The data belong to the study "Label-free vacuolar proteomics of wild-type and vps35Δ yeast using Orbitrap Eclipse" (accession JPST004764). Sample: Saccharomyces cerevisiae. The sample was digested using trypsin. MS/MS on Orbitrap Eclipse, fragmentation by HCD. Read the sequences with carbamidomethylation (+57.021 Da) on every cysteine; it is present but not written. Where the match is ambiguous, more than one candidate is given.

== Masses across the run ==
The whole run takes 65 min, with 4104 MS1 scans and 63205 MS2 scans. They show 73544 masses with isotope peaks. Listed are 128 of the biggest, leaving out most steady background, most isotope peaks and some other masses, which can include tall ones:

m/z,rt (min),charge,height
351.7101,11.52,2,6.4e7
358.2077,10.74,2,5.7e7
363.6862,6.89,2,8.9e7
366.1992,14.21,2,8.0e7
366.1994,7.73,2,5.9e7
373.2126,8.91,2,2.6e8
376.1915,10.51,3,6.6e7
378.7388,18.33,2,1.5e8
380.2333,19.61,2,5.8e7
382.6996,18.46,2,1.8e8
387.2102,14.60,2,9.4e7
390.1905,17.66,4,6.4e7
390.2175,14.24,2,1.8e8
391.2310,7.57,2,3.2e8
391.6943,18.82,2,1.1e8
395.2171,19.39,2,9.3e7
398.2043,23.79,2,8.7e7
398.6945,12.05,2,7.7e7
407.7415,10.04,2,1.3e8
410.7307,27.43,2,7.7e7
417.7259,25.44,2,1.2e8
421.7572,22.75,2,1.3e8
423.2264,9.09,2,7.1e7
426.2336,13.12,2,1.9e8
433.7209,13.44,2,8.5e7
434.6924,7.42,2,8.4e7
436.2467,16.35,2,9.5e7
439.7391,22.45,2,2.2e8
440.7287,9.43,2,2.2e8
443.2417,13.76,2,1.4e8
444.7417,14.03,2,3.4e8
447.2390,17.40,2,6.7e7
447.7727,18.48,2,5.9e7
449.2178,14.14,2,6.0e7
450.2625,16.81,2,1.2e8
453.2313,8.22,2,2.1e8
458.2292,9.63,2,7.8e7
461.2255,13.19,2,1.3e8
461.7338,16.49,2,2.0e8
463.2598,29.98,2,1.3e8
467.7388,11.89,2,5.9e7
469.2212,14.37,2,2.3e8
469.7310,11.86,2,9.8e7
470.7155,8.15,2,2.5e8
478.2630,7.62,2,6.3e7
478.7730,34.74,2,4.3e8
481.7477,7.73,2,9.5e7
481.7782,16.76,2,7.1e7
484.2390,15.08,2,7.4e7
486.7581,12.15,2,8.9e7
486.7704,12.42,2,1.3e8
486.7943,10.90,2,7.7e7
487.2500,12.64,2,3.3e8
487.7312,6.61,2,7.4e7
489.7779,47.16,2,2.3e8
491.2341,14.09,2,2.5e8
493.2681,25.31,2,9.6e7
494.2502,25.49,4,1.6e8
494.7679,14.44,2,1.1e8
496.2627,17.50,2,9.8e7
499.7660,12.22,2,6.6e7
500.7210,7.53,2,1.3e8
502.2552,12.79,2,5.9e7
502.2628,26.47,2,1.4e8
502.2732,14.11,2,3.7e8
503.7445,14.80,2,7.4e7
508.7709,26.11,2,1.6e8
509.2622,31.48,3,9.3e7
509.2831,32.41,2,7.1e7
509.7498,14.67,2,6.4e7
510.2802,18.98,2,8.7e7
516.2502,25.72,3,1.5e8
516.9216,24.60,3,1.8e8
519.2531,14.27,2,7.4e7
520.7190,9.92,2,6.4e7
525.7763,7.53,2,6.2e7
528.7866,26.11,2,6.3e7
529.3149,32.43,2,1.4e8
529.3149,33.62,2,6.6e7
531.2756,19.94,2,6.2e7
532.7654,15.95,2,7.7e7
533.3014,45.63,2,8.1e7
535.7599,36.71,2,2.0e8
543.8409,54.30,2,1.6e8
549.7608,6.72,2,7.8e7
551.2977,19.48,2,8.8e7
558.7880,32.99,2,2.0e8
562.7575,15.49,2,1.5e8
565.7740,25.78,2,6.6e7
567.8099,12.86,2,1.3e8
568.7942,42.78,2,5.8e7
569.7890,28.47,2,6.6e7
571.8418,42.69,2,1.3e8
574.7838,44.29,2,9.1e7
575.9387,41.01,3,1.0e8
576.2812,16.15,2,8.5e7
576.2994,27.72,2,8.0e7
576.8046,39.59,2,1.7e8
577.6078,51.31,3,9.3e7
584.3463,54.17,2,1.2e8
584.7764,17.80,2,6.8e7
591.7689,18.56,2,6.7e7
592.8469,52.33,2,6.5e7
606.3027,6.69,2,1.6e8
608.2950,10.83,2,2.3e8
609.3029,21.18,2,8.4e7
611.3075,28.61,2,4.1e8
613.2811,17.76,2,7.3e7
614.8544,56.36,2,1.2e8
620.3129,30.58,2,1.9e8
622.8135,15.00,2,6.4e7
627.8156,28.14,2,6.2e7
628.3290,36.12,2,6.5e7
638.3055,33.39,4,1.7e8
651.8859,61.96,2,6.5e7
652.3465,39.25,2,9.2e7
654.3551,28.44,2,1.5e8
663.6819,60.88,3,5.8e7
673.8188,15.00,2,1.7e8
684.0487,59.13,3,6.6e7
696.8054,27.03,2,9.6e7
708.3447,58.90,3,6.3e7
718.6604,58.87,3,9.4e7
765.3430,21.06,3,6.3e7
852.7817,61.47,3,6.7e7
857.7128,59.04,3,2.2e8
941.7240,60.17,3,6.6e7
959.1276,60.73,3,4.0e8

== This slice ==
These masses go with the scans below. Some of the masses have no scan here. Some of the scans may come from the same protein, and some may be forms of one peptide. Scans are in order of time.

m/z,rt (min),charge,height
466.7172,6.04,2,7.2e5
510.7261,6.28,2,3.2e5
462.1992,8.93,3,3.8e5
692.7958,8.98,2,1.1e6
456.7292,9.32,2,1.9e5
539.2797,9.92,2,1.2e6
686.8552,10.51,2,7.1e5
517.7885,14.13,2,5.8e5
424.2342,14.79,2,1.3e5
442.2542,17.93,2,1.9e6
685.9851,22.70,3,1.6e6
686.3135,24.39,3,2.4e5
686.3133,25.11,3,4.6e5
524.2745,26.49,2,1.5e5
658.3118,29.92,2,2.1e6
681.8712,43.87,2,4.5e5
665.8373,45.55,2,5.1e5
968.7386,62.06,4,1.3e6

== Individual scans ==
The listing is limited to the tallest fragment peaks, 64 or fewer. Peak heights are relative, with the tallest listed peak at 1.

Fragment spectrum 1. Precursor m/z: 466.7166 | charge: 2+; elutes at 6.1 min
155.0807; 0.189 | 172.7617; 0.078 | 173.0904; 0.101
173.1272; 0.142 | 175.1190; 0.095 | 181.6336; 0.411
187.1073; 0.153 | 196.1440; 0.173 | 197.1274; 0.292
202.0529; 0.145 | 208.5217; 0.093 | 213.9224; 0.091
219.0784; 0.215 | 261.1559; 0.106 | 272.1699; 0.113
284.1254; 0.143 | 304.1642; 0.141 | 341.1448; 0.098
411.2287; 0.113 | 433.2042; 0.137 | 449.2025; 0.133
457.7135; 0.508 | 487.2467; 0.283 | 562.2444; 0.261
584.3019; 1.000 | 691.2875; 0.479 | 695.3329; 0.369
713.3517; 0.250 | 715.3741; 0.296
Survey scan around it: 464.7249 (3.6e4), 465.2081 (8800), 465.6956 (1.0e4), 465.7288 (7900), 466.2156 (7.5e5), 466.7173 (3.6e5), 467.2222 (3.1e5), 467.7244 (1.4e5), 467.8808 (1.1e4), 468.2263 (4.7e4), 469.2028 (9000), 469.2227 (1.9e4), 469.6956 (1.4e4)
Fragment matches: y1 (175.1190), y2 (304.1642), y3 (433.2042), y4 (562.2444), y5 (691.2875), prec-H2O^2+ (457.7135)
Candidates:
* QLEEEER: weak
* QIEEEER: weak
These differ only by I and L, which have the same mass.

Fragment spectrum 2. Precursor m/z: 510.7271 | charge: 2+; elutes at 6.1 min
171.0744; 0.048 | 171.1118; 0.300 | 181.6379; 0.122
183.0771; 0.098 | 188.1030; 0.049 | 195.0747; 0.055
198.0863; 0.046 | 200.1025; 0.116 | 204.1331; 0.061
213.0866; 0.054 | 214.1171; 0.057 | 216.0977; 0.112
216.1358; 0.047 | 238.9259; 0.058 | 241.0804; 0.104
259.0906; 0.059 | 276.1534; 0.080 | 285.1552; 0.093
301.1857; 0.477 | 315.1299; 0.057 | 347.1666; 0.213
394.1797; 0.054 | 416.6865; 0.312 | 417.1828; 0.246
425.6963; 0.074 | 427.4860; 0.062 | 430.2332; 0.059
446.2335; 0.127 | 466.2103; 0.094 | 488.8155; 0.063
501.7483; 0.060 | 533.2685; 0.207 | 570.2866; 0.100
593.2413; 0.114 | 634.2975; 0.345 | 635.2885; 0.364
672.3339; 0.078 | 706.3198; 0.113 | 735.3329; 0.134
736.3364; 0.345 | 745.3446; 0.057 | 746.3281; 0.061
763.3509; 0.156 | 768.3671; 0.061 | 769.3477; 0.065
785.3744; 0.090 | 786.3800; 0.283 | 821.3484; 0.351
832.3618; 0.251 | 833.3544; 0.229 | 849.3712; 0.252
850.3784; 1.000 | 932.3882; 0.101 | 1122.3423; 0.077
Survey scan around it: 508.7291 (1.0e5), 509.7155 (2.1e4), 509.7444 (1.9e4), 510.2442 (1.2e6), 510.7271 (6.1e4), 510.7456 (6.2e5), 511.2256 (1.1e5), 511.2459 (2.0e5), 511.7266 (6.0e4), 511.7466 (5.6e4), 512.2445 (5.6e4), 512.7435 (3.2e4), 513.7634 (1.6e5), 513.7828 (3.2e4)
Fragment matches: y2 (276.1534), y5 (593.2413), y6 (706.3198), y7 (821.3484), b2 (200.1025), b3 (315.1299), y8-NH3 (932.3882), y8-H2O^2+ (466.2103), b2-NH3 (183.0771)
Candidates:
* AQDLSDDEK: strong
Probably co-isolated: AVNTGM[Oxidation]EPGK (2+, m/z 510.24): b2 (171.1118), y2 (204.1331), b3 (285.1552), y3 (301.1857), y7 (735.3329), y8 (849.3712)

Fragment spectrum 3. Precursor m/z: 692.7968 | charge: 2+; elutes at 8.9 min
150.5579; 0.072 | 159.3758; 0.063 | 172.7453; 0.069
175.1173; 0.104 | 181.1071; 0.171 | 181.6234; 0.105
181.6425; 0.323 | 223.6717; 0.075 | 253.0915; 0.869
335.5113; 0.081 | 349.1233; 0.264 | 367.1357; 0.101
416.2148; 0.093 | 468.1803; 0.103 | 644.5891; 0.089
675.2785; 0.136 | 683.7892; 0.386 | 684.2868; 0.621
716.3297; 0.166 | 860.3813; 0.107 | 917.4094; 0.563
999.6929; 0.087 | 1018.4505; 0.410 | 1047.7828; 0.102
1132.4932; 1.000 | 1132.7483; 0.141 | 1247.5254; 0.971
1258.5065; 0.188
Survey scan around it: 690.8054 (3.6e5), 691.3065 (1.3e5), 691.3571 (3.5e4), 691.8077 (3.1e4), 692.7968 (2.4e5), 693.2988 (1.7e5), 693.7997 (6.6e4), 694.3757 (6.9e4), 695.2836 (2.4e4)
Fragment matches: y1 (175.1173), y6 (716.3297), y8 (860.3813), y9 (917.4094), y10 (1018.4505), y11 (1132.4932), y12 (1247.5254), b2 (253.0915), b3 (367.1357), b4 (468.1803), b3-H2O (349.1233), prec-H2O^2+ (683.7892), prec-NH3^2+ (684.2868)
Candidates:
* HDNTGGSYGGTYR: very strong

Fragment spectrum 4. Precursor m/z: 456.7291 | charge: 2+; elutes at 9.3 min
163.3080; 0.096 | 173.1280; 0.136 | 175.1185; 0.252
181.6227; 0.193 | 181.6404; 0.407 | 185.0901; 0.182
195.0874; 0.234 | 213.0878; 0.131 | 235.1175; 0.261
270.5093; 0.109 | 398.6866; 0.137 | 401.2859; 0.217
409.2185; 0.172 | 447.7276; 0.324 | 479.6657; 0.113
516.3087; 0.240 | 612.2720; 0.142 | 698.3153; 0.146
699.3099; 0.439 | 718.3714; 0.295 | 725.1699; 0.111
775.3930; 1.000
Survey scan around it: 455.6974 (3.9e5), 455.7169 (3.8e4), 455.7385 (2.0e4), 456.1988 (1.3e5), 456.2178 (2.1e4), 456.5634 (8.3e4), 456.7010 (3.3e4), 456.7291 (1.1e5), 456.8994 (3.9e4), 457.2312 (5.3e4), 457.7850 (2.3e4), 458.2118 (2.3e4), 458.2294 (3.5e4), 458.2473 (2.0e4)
Fragment matches: y1 (175.1185), y3 (401.2859), y4 (516.3087), y6 (718.3714), y7 (775.3930), b2 (195.0874), prec-H2O^2+ (447.7276)
Candidates:
* HGSDDIIR: very strong

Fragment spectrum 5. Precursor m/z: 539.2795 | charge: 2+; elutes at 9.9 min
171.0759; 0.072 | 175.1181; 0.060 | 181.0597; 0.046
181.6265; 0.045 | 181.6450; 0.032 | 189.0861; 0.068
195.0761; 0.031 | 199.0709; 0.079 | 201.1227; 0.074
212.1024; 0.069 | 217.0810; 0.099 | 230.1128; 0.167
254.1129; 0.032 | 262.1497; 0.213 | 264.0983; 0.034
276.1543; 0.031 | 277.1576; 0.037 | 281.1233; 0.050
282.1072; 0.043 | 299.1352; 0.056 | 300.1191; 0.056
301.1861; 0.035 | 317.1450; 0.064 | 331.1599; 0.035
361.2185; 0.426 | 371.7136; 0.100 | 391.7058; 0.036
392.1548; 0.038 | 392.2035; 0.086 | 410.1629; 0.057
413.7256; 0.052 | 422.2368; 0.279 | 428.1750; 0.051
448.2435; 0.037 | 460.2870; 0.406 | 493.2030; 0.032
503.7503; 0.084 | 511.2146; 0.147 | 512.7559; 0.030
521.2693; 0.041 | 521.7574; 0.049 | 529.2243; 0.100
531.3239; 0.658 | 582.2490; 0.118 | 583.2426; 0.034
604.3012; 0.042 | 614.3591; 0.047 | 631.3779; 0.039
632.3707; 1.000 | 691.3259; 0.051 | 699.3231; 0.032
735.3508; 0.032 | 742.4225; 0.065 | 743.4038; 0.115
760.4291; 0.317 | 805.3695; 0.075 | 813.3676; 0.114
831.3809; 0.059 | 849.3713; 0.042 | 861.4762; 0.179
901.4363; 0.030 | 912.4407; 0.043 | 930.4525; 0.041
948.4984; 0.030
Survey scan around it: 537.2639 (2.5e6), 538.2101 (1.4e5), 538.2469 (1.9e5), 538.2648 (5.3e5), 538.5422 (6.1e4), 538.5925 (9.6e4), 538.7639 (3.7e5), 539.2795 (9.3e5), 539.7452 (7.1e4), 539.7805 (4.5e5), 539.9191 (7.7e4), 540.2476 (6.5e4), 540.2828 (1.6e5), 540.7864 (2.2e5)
Fragment matches: y1 (175.1181), y2 (262.1497), y3 (361.2185), y4 (460.2870), y5 (531.3239), y6 (632.3707), y7 (760.4291), y8 (861.4762), b2 (217.0810), y6-H2O (614.3591), y7-H2O (742.4225), y7-NH3 (743.4038), y7-H2O^2+ (371.7136), y8-H2O^2+ (422.2368), b2-H2O (199.0709), b3-H2O (300.1191), b4-H2O (428.1750), b5-H2O (529.2243), b7-H2O (699.3231), a2 (189.0861), int(TQ-H2O) (212.1024), int(TQ) (230.1128), int(STQ-H2O) (299.1352), int(STQ) (317.1450), int(TQT) (331.1599)
Candidates:
* ESTQTAVVSR: very strong

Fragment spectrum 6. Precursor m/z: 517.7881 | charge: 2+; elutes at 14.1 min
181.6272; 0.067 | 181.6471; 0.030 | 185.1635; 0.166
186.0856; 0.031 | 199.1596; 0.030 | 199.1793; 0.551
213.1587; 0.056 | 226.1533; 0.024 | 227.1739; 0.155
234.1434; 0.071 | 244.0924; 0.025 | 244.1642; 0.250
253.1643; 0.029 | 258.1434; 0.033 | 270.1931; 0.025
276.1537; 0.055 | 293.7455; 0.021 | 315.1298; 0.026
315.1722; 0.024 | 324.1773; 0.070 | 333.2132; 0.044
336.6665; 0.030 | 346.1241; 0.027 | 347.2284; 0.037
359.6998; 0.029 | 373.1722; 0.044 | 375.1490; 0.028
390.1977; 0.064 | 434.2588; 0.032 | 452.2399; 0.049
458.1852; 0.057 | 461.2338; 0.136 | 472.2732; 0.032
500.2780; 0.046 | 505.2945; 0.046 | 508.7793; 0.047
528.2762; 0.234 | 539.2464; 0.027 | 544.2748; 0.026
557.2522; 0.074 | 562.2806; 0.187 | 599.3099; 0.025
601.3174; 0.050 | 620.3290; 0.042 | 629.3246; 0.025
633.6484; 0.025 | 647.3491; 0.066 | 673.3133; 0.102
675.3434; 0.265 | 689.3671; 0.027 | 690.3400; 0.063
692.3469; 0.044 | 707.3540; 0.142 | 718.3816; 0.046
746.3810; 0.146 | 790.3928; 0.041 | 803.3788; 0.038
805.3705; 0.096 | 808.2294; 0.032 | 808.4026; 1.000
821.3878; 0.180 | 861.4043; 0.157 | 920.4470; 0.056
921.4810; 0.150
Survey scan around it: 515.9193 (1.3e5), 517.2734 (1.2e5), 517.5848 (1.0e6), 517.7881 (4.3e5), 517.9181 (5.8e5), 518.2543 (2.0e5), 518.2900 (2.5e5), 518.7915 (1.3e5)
Fragment matches: y2 (234.1434), y3 (333.2132), y4 (434.2588), y5 (505.2945), y6 (620.3290), y7 (707.3540), y8 (808.4026), y9 (921.4810), b2 (227.1739), b6 (601.3174), y8-H2O (790.3928), y9-H2O^2+ (452.2399), a2 (199.1793), prec-H2O^2+ (508.7793), int(TSDA) (375.1490)
Candidates:
* IITSDATVSK: strong
* ILTSDATVSK: very weak
These differ only by I and L, which have the same mass.
Probably co-isolated: IREEFADQTANEK (3+, m/z 517.58): b2 (270.1931), y2 (276.1537), y3 (390.1977), y4 (461.2338), b4 (528.2762), y5 (562.2806), b5 (675.3434), y6 (690.3400), b6 (746.3810), y7 (805.3705), b7 (861.4043)

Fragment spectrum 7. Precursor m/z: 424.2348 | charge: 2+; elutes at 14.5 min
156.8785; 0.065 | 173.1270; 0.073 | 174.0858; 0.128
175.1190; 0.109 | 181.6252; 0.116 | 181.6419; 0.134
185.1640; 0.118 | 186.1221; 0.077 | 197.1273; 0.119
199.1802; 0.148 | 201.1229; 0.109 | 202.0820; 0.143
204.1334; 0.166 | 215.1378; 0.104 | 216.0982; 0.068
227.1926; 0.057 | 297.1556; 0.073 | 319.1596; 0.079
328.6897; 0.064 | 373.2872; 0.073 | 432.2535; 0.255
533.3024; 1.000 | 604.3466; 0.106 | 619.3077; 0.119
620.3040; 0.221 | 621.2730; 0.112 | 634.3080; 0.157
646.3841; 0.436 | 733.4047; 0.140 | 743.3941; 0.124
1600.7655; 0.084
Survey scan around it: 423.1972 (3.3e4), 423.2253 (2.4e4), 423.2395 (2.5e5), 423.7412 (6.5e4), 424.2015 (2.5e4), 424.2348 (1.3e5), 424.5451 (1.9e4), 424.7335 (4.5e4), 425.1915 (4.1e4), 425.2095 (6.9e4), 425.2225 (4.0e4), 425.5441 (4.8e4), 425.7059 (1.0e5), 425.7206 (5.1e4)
Fragment matches: y1 (175.1190), y4 (432.2535), y5 (533.3024), y6 (646.3841), b2 (202.0820), b3-H2O (297.1556), a2 (174.0858), int(SI-CO) (173.1270), int(IT-H2O) (197.1273), int(SI) (201.1229), int(IT) (215.1378)
Candidates:
* NSITGSLR: very strong

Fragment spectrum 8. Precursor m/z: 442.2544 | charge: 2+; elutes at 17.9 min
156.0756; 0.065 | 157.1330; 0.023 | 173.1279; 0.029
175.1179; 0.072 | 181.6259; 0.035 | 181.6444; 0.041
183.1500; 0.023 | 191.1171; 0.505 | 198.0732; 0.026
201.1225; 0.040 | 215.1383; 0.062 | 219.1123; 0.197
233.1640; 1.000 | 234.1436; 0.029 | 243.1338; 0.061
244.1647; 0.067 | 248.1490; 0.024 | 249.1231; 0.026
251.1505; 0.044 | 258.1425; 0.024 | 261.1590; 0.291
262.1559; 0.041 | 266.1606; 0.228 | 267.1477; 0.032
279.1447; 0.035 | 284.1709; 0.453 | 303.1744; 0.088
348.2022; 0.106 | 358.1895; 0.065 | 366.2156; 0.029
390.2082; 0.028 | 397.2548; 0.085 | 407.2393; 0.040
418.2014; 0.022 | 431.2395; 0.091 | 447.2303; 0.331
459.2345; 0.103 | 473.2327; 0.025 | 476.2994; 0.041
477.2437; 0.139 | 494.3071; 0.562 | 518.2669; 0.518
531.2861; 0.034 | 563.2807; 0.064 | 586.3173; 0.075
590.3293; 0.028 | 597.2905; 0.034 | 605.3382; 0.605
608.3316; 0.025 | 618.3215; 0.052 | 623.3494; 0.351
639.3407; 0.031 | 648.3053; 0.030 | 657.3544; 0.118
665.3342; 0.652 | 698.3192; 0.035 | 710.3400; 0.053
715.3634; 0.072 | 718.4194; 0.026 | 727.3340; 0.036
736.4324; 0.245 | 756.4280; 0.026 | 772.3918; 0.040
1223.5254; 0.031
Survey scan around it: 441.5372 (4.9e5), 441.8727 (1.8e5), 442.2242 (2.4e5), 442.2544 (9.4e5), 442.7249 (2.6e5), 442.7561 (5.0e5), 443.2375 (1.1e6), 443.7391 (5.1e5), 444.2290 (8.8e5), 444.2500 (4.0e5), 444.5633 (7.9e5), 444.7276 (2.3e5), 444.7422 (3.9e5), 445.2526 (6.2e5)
Fragment matches: y2 (284.1709), y3 (397.2548), y4 (494.3071), y5 (623.3494), y6 (736.4324), b2 (261.1590), y2-H2O (266.1606), y2-NH3 (267.1477), y4-H2O (476.2994), y5-H2O (605.3382), y5-H2O^2+ (303.1744), y6-H2O (718.4194), a2 (233.1640), int(LE-CO) (215.1383), int(LE) (243.1338), int(IH) (251.1505), int(PIH) (348.2022), int(EPIH) (477.2437)
Candidates:
* FLEPIHK: very strong

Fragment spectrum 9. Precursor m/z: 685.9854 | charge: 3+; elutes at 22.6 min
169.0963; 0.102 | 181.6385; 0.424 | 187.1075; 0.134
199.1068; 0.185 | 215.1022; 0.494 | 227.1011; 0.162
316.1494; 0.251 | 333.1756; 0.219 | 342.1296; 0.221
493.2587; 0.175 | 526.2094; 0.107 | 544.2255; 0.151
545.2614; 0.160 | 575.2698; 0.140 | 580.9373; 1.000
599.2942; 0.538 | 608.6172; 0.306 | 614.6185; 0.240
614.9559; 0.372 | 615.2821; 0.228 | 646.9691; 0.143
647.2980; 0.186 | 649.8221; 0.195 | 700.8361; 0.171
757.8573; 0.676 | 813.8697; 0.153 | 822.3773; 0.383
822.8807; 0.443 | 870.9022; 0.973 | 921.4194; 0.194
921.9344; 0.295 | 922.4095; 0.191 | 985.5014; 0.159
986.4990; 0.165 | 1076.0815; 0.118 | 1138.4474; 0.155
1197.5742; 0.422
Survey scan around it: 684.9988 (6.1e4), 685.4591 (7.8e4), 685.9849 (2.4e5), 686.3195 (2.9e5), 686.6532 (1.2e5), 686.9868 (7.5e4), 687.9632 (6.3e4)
Fragment matches: y3 (333.1756), y5 (545.2614), y9 (985.5014), y9^2+ (493.2587), y11 (1197.5742), y11^2+ (599.2942), y12^2+ (649.8221), y14^2+ (757.8573), y15^2+ (822.3773), y16^2+ (870.9022), y16^3+ (580.9373), y17^2+ (921.4194), y17^3+ (614.6185), b2 (215.1022), b3 (316.1494), y15-NH3^2+ (813.8697), a2 (187.1075), int(TP) (199.1068), int(PE) (227.1011), int(PED) (342.1296), int(PEDTT) (544.2255), y17^3+ M+1 (614.9559), y15^2+ M+1 (822.8807), y9 M+1 (986.4990)
Candidates:
* VDTPEDTTPDNGRLPDADK: very strong

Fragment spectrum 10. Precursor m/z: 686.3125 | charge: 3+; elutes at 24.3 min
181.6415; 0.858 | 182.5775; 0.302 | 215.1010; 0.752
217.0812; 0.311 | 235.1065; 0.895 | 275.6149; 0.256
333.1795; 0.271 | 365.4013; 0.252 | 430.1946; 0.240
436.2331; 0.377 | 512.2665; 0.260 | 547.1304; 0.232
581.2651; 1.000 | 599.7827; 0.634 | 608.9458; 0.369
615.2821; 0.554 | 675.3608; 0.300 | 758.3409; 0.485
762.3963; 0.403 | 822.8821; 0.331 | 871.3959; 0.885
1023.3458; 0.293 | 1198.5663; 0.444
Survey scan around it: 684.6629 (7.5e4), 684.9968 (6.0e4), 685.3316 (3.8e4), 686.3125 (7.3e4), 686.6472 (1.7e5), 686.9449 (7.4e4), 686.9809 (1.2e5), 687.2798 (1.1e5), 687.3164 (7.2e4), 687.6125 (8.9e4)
Compared with scan 9, this peptide measures about 0.98 Da heavier. Recurring here: that scan's b2 and y3. Shifted by that mass, divided by the ion's charge: that scan's y11 to 1198.5663, y11^2+ to 599.7827, y14^2+ to 758.3409, y15^2+ to 822.8821, y16^2+ to 871.3959.
Fragment matches: y3 (333.1795), y8^2+ (436.2331), y11 (1198.5663), y11^2+ (599.7827), y14^2+ (758.3409), y15^2+ (822.8821), y16^2+ (871.3959), y16^3+ (581.2651), b2 (215.1010), y4-H2O (430.1946), int(DT) (217.0812)
Candidates:
* VDTPEDTTPDN[Deamidated]GRLPDADK: strong

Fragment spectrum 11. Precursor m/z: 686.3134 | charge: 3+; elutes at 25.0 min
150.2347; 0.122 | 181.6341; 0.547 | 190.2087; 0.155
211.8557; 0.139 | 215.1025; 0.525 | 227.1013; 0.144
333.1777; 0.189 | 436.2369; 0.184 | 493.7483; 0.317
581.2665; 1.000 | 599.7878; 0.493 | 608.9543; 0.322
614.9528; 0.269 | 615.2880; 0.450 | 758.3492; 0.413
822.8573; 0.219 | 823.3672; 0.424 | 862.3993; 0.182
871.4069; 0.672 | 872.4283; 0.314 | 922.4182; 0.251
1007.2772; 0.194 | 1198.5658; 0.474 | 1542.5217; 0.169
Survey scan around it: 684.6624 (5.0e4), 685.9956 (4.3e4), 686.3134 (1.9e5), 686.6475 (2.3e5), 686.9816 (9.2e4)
The same precursor as scan 10. Shared peaks include scan 10's b2, y3, y8^2+, y11, y11^2+, y14^2+, y16^2+ and y16^3+.
Fragment matches: y3 (333.1777), y8^2+ (436.2369), y9^2+ (493.7483), y11 (1198.5658), y11^2+ (599.7878), y14^2+ (758.3492), y15^2+ (822.8573), y16^2+ (871.4069), y16^3+ (581.2665), y17^3+ (614.9528), b2 (215.1025), y16-H2O^2+ (862.3993), int(PE) (227.1013), y17^3+ M+1 (615.2880)
Candidates:
* VDTPEDTTPDN[Deamidated]GRLPDADK: strong

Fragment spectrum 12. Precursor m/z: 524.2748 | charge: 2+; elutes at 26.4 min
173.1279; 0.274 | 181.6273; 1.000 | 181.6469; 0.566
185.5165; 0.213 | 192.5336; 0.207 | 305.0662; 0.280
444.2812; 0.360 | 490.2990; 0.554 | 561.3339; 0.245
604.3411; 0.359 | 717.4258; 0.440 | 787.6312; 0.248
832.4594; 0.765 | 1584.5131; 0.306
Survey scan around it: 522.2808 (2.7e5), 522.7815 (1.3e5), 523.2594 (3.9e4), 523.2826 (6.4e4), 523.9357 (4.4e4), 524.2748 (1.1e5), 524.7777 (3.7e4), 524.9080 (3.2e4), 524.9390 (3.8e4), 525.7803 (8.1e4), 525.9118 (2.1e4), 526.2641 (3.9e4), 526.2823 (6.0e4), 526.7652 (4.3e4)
Fragment matches: y4 (490.2990), y5 (604.3411), y6 (717.4258), y7 (832.4594)
Candidates:
* TNDINPVFK: very strong

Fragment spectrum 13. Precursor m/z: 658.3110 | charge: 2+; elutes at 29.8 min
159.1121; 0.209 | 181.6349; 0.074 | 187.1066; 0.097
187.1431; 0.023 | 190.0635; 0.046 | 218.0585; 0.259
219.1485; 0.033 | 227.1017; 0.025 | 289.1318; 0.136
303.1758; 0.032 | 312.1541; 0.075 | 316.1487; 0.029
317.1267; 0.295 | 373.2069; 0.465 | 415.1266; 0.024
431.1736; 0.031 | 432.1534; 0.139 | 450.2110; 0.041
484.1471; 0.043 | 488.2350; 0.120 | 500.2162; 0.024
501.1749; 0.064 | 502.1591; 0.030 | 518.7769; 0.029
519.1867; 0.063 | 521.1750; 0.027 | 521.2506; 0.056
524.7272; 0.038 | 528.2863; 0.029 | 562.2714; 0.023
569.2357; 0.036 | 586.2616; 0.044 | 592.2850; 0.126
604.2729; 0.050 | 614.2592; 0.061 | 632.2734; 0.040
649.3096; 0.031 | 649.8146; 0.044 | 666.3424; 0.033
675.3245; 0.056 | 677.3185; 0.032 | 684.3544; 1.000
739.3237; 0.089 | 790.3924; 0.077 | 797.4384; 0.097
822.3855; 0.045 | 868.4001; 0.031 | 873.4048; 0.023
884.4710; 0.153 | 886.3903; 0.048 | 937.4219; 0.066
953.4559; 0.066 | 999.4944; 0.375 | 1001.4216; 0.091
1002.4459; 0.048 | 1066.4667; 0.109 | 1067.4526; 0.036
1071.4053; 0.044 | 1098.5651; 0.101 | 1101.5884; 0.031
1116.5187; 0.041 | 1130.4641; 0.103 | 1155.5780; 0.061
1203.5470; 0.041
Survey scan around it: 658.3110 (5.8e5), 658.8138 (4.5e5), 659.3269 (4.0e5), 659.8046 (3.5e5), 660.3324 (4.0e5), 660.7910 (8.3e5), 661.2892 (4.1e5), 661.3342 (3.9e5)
Fragment matches: y3 (373.2069), y4 (488.2350), y6 (684.3544), y7 (797.4384), y8 (884.4710), y9 (999.4944), y10 (1098.5651), y11 (1155.5780), b2 (218.0585), b3 (317.1267), b4 (432.1534), b5 (519.1867), b6 (632.2734), y6-H2O (666.3424), b5-H2O (501.1749), b6-H2O (614.2592), a2 (190.0635), a3 (289.1318), a6 (604.2729), prec-H2O^2+ (649.3096), int(PE) (227.1017), int(PVD) (312.1541), int(DSI) (316.1487), prec-H2O^2+ M+1 (649.8146)
Candidates:
* CGVDSIPVDPEK: very strong
Probably co-isolated: LSYYIDQADTK (2+, m/z 658.82): y7 (790.3924), y8 (953.4559), y9 (1116.5187), y10 (1203.5470)

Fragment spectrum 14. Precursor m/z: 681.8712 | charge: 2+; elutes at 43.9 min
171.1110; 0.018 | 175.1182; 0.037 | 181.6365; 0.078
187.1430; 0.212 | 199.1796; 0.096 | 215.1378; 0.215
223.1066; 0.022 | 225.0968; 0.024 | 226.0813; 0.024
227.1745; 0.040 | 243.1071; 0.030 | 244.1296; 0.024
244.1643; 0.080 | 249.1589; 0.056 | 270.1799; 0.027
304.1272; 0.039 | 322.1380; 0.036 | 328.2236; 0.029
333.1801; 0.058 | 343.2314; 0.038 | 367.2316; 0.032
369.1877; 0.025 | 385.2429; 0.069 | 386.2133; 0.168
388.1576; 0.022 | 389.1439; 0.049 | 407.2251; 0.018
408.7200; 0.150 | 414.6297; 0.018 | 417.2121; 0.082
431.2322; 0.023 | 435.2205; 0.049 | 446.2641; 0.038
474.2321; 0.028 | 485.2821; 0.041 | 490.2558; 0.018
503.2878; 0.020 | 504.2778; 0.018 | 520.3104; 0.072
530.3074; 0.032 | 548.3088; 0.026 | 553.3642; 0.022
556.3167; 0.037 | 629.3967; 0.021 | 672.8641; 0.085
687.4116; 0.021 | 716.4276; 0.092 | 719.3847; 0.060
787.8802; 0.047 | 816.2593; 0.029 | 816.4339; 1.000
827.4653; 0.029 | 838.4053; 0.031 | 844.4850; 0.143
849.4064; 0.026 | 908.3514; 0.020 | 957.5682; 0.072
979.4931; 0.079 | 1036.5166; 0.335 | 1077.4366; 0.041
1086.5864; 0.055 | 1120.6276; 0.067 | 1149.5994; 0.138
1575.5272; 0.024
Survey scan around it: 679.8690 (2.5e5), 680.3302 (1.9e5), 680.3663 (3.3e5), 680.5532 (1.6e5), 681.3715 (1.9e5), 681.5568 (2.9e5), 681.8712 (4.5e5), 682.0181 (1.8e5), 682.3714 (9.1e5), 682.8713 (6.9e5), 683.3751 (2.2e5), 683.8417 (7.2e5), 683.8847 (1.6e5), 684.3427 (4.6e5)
Fragment matches: y1 (175.1182), y5 (629.3967), y6 (716.4276), y7 (844.4850), y8 (957.5682), y9 (1120.6276), b2 (243.1071), y7-NH3 (827.4653), b2-H2O (225.0968), b2-NH3 (226.0813), b3-H2O (388.1576), b3-NH3 (389.1439), prec-H2O^2+ (672.8641)
Candidates:
* QNYIQSVELIR: strong

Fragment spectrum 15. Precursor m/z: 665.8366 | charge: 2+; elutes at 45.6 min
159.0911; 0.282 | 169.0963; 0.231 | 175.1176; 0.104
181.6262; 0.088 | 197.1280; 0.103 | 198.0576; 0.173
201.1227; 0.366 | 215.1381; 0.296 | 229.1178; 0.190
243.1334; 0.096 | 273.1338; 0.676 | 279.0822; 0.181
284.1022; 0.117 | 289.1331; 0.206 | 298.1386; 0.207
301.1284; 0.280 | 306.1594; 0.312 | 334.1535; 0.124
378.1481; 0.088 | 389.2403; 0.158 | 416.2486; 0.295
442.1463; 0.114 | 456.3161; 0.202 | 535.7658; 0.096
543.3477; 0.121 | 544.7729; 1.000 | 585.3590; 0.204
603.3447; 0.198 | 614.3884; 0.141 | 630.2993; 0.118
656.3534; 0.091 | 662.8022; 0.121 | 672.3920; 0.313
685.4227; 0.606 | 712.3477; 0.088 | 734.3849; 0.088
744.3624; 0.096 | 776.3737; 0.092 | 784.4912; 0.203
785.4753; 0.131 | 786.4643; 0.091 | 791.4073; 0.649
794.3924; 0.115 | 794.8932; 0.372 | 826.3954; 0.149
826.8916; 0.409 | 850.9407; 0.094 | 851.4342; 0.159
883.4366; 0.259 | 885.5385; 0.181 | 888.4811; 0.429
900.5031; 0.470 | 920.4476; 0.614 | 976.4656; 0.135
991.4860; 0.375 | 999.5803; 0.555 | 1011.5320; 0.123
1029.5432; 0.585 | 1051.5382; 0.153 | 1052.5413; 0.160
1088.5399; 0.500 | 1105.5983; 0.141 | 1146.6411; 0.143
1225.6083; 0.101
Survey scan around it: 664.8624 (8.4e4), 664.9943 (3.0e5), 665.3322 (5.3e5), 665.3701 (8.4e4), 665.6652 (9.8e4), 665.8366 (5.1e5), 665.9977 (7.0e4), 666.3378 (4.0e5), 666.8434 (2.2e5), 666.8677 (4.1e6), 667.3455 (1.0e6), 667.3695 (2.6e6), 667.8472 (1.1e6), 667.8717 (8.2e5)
Fragment matches: y1 (175.1176), y5 (603.3447), y6 (734.3849), y7 (791.4073), y8 (920.4476), y9 (991.4860), y10 (1088.5399), y10^2+ (544.7729), b2 (243.1334), y10-H2O^2+ (535.7658), a2 (215.1381), int(PAE) (298.1386)
Candidates:
* ELPAEGMSDLIR: very strong
Probably co-isolated: M[Oxidation]MYPFLDPATK (2+, m/z 665.31): b2 (279.0822), y4 (416.2486), b3 (442.1463), y8 (888.4811), y9 (1051.5382)

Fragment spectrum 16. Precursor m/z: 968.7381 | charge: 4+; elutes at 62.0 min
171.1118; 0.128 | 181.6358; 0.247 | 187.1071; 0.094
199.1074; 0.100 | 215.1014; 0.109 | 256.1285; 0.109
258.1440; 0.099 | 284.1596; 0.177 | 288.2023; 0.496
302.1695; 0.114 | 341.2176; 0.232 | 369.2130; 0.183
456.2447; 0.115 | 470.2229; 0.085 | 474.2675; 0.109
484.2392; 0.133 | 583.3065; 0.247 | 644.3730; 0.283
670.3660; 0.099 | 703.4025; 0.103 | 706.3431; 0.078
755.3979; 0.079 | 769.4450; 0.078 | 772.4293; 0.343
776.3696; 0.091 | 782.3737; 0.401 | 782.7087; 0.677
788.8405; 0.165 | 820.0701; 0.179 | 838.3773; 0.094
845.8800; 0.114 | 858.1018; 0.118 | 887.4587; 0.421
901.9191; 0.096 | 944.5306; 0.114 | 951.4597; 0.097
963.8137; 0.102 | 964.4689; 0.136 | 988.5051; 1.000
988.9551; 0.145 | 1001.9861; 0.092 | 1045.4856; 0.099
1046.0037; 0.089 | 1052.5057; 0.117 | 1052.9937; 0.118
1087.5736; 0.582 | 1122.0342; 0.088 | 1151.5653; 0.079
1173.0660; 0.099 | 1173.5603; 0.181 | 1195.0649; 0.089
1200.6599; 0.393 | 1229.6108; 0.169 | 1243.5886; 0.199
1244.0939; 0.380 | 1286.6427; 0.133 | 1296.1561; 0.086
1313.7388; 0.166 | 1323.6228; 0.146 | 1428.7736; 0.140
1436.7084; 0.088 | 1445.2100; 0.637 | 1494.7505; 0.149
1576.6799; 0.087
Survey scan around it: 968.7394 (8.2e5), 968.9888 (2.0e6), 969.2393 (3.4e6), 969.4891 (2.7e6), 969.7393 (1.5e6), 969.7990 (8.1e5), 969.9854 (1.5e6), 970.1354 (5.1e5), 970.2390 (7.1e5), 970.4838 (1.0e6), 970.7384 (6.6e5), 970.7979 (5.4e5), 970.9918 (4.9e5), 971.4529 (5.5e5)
Fragment matches: y2 (288.2023), y4 (474.2675), y6 (644.3730), y7 (772.4293), y8 (887.4587), y9 (988.5051), y10 (1087.5736), y11 (1200.6599), y12 (1313.7388), y13 (1428.7736), y26^2+ (1445.2100), y26^3+ (963.8137), y27^2+ (1494.7505), b2 (215.1014), b5 (470.2229), b6 (583.3065), y7-NH3 (755.3979), y23-H2O^2+ (1286.6427), y26-NH3^2+ (1436.7084), a2 (187.1071), a3 (284.1596), prec-NH3^4+ (964.4689), int(GI) (171.1118), int(PT) (199.1074), int(PTG) (256.1285), int(GIS) (258.1440), int(IST) (302.1695), int(PTGI) (369.2130), int(PTGIS) (456.2447)
Candidates:
* VDPTGISTIVPMASHVDQTEHDLDILVTDQGLADLR: strong

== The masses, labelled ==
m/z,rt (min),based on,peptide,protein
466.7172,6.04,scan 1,QLEEEER (I or L uncertain),SEC3 (or a close relative)
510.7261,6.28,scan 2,AQDLSDDEK,KRE33
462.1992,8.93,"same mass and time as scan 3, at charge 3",HDNTGGSYGGTYR,CCP1
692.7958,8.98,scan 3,HDNTGGSYGGTYR,CCP1
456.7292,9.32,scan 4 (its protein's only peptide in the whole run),HGSDDIIR,MIX23 (rests on one peptide)
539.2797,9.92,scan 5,ESTQTAVVSR,KRE33
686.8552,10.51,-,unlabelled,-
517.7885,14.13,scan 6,IITSDATVSK,ECM3 (or a close relative)
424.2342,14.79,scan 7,NSITGSLR,ECM3
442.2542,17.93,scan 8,FLEPIHK,CCP1
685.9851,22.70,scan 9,VDTPEDTTPDNGRLPDADK,CCP1
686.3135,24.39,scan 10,VDTPEDTTPDN[Deamidated]GRLPDADK,CCP1
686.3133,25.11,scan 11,VDTPEDTTPDN[Deamidated]GRLPDADK,CCP1
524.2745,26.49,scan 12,TNDINPVFK,SEC3
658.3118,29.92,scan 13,CGVDSIPVDPEK,ACH1
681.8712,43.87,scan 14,QNYIQSVELIR,SEC10
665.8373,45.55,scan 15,ELPAEGMSDLIR,ECM3
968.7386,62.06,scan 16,VDPTGISTIVPMASHVDQTEHDLDILVTDQGLADLR,ACH1

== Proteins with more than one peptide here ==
- Scans 1 and 12: 2 peptides of Exocyst complex component SEC3 (SEC3, P33332). These scans cover residues 384-390 and 912-920 of its 1336 residues. 1 of the peptides could also come from a close relative.
- Scans 2 and 5: 2 peptides of RNA cytidine acetyltransferase (KRE33, P53914). These scans cover residues 440-449 and 811-819 of its 1056 residues.
- Scans 3, 8, 9, 10 and 11: 3 peptides of Cytochrome c peroxidase, mitochondrial (CCP1, P00431). These scans cover residues 127-139, 158-164 and 198-216 of its 361 residues.
- Scans 6, 7 and 15: 3 peptides of Protein ECM3 (ECM3, Q99252). These scans cover residues 311-318, 324-335 and 387-396 of its 613 residues. 1 of the peptides could also come from a close relative.
- Scans 13 and 16: 2 peptides of Acetyl-CoA hydrolase (ACH1, P32316). These scans cover residues 213-224 and 419-454 of its 526 residues.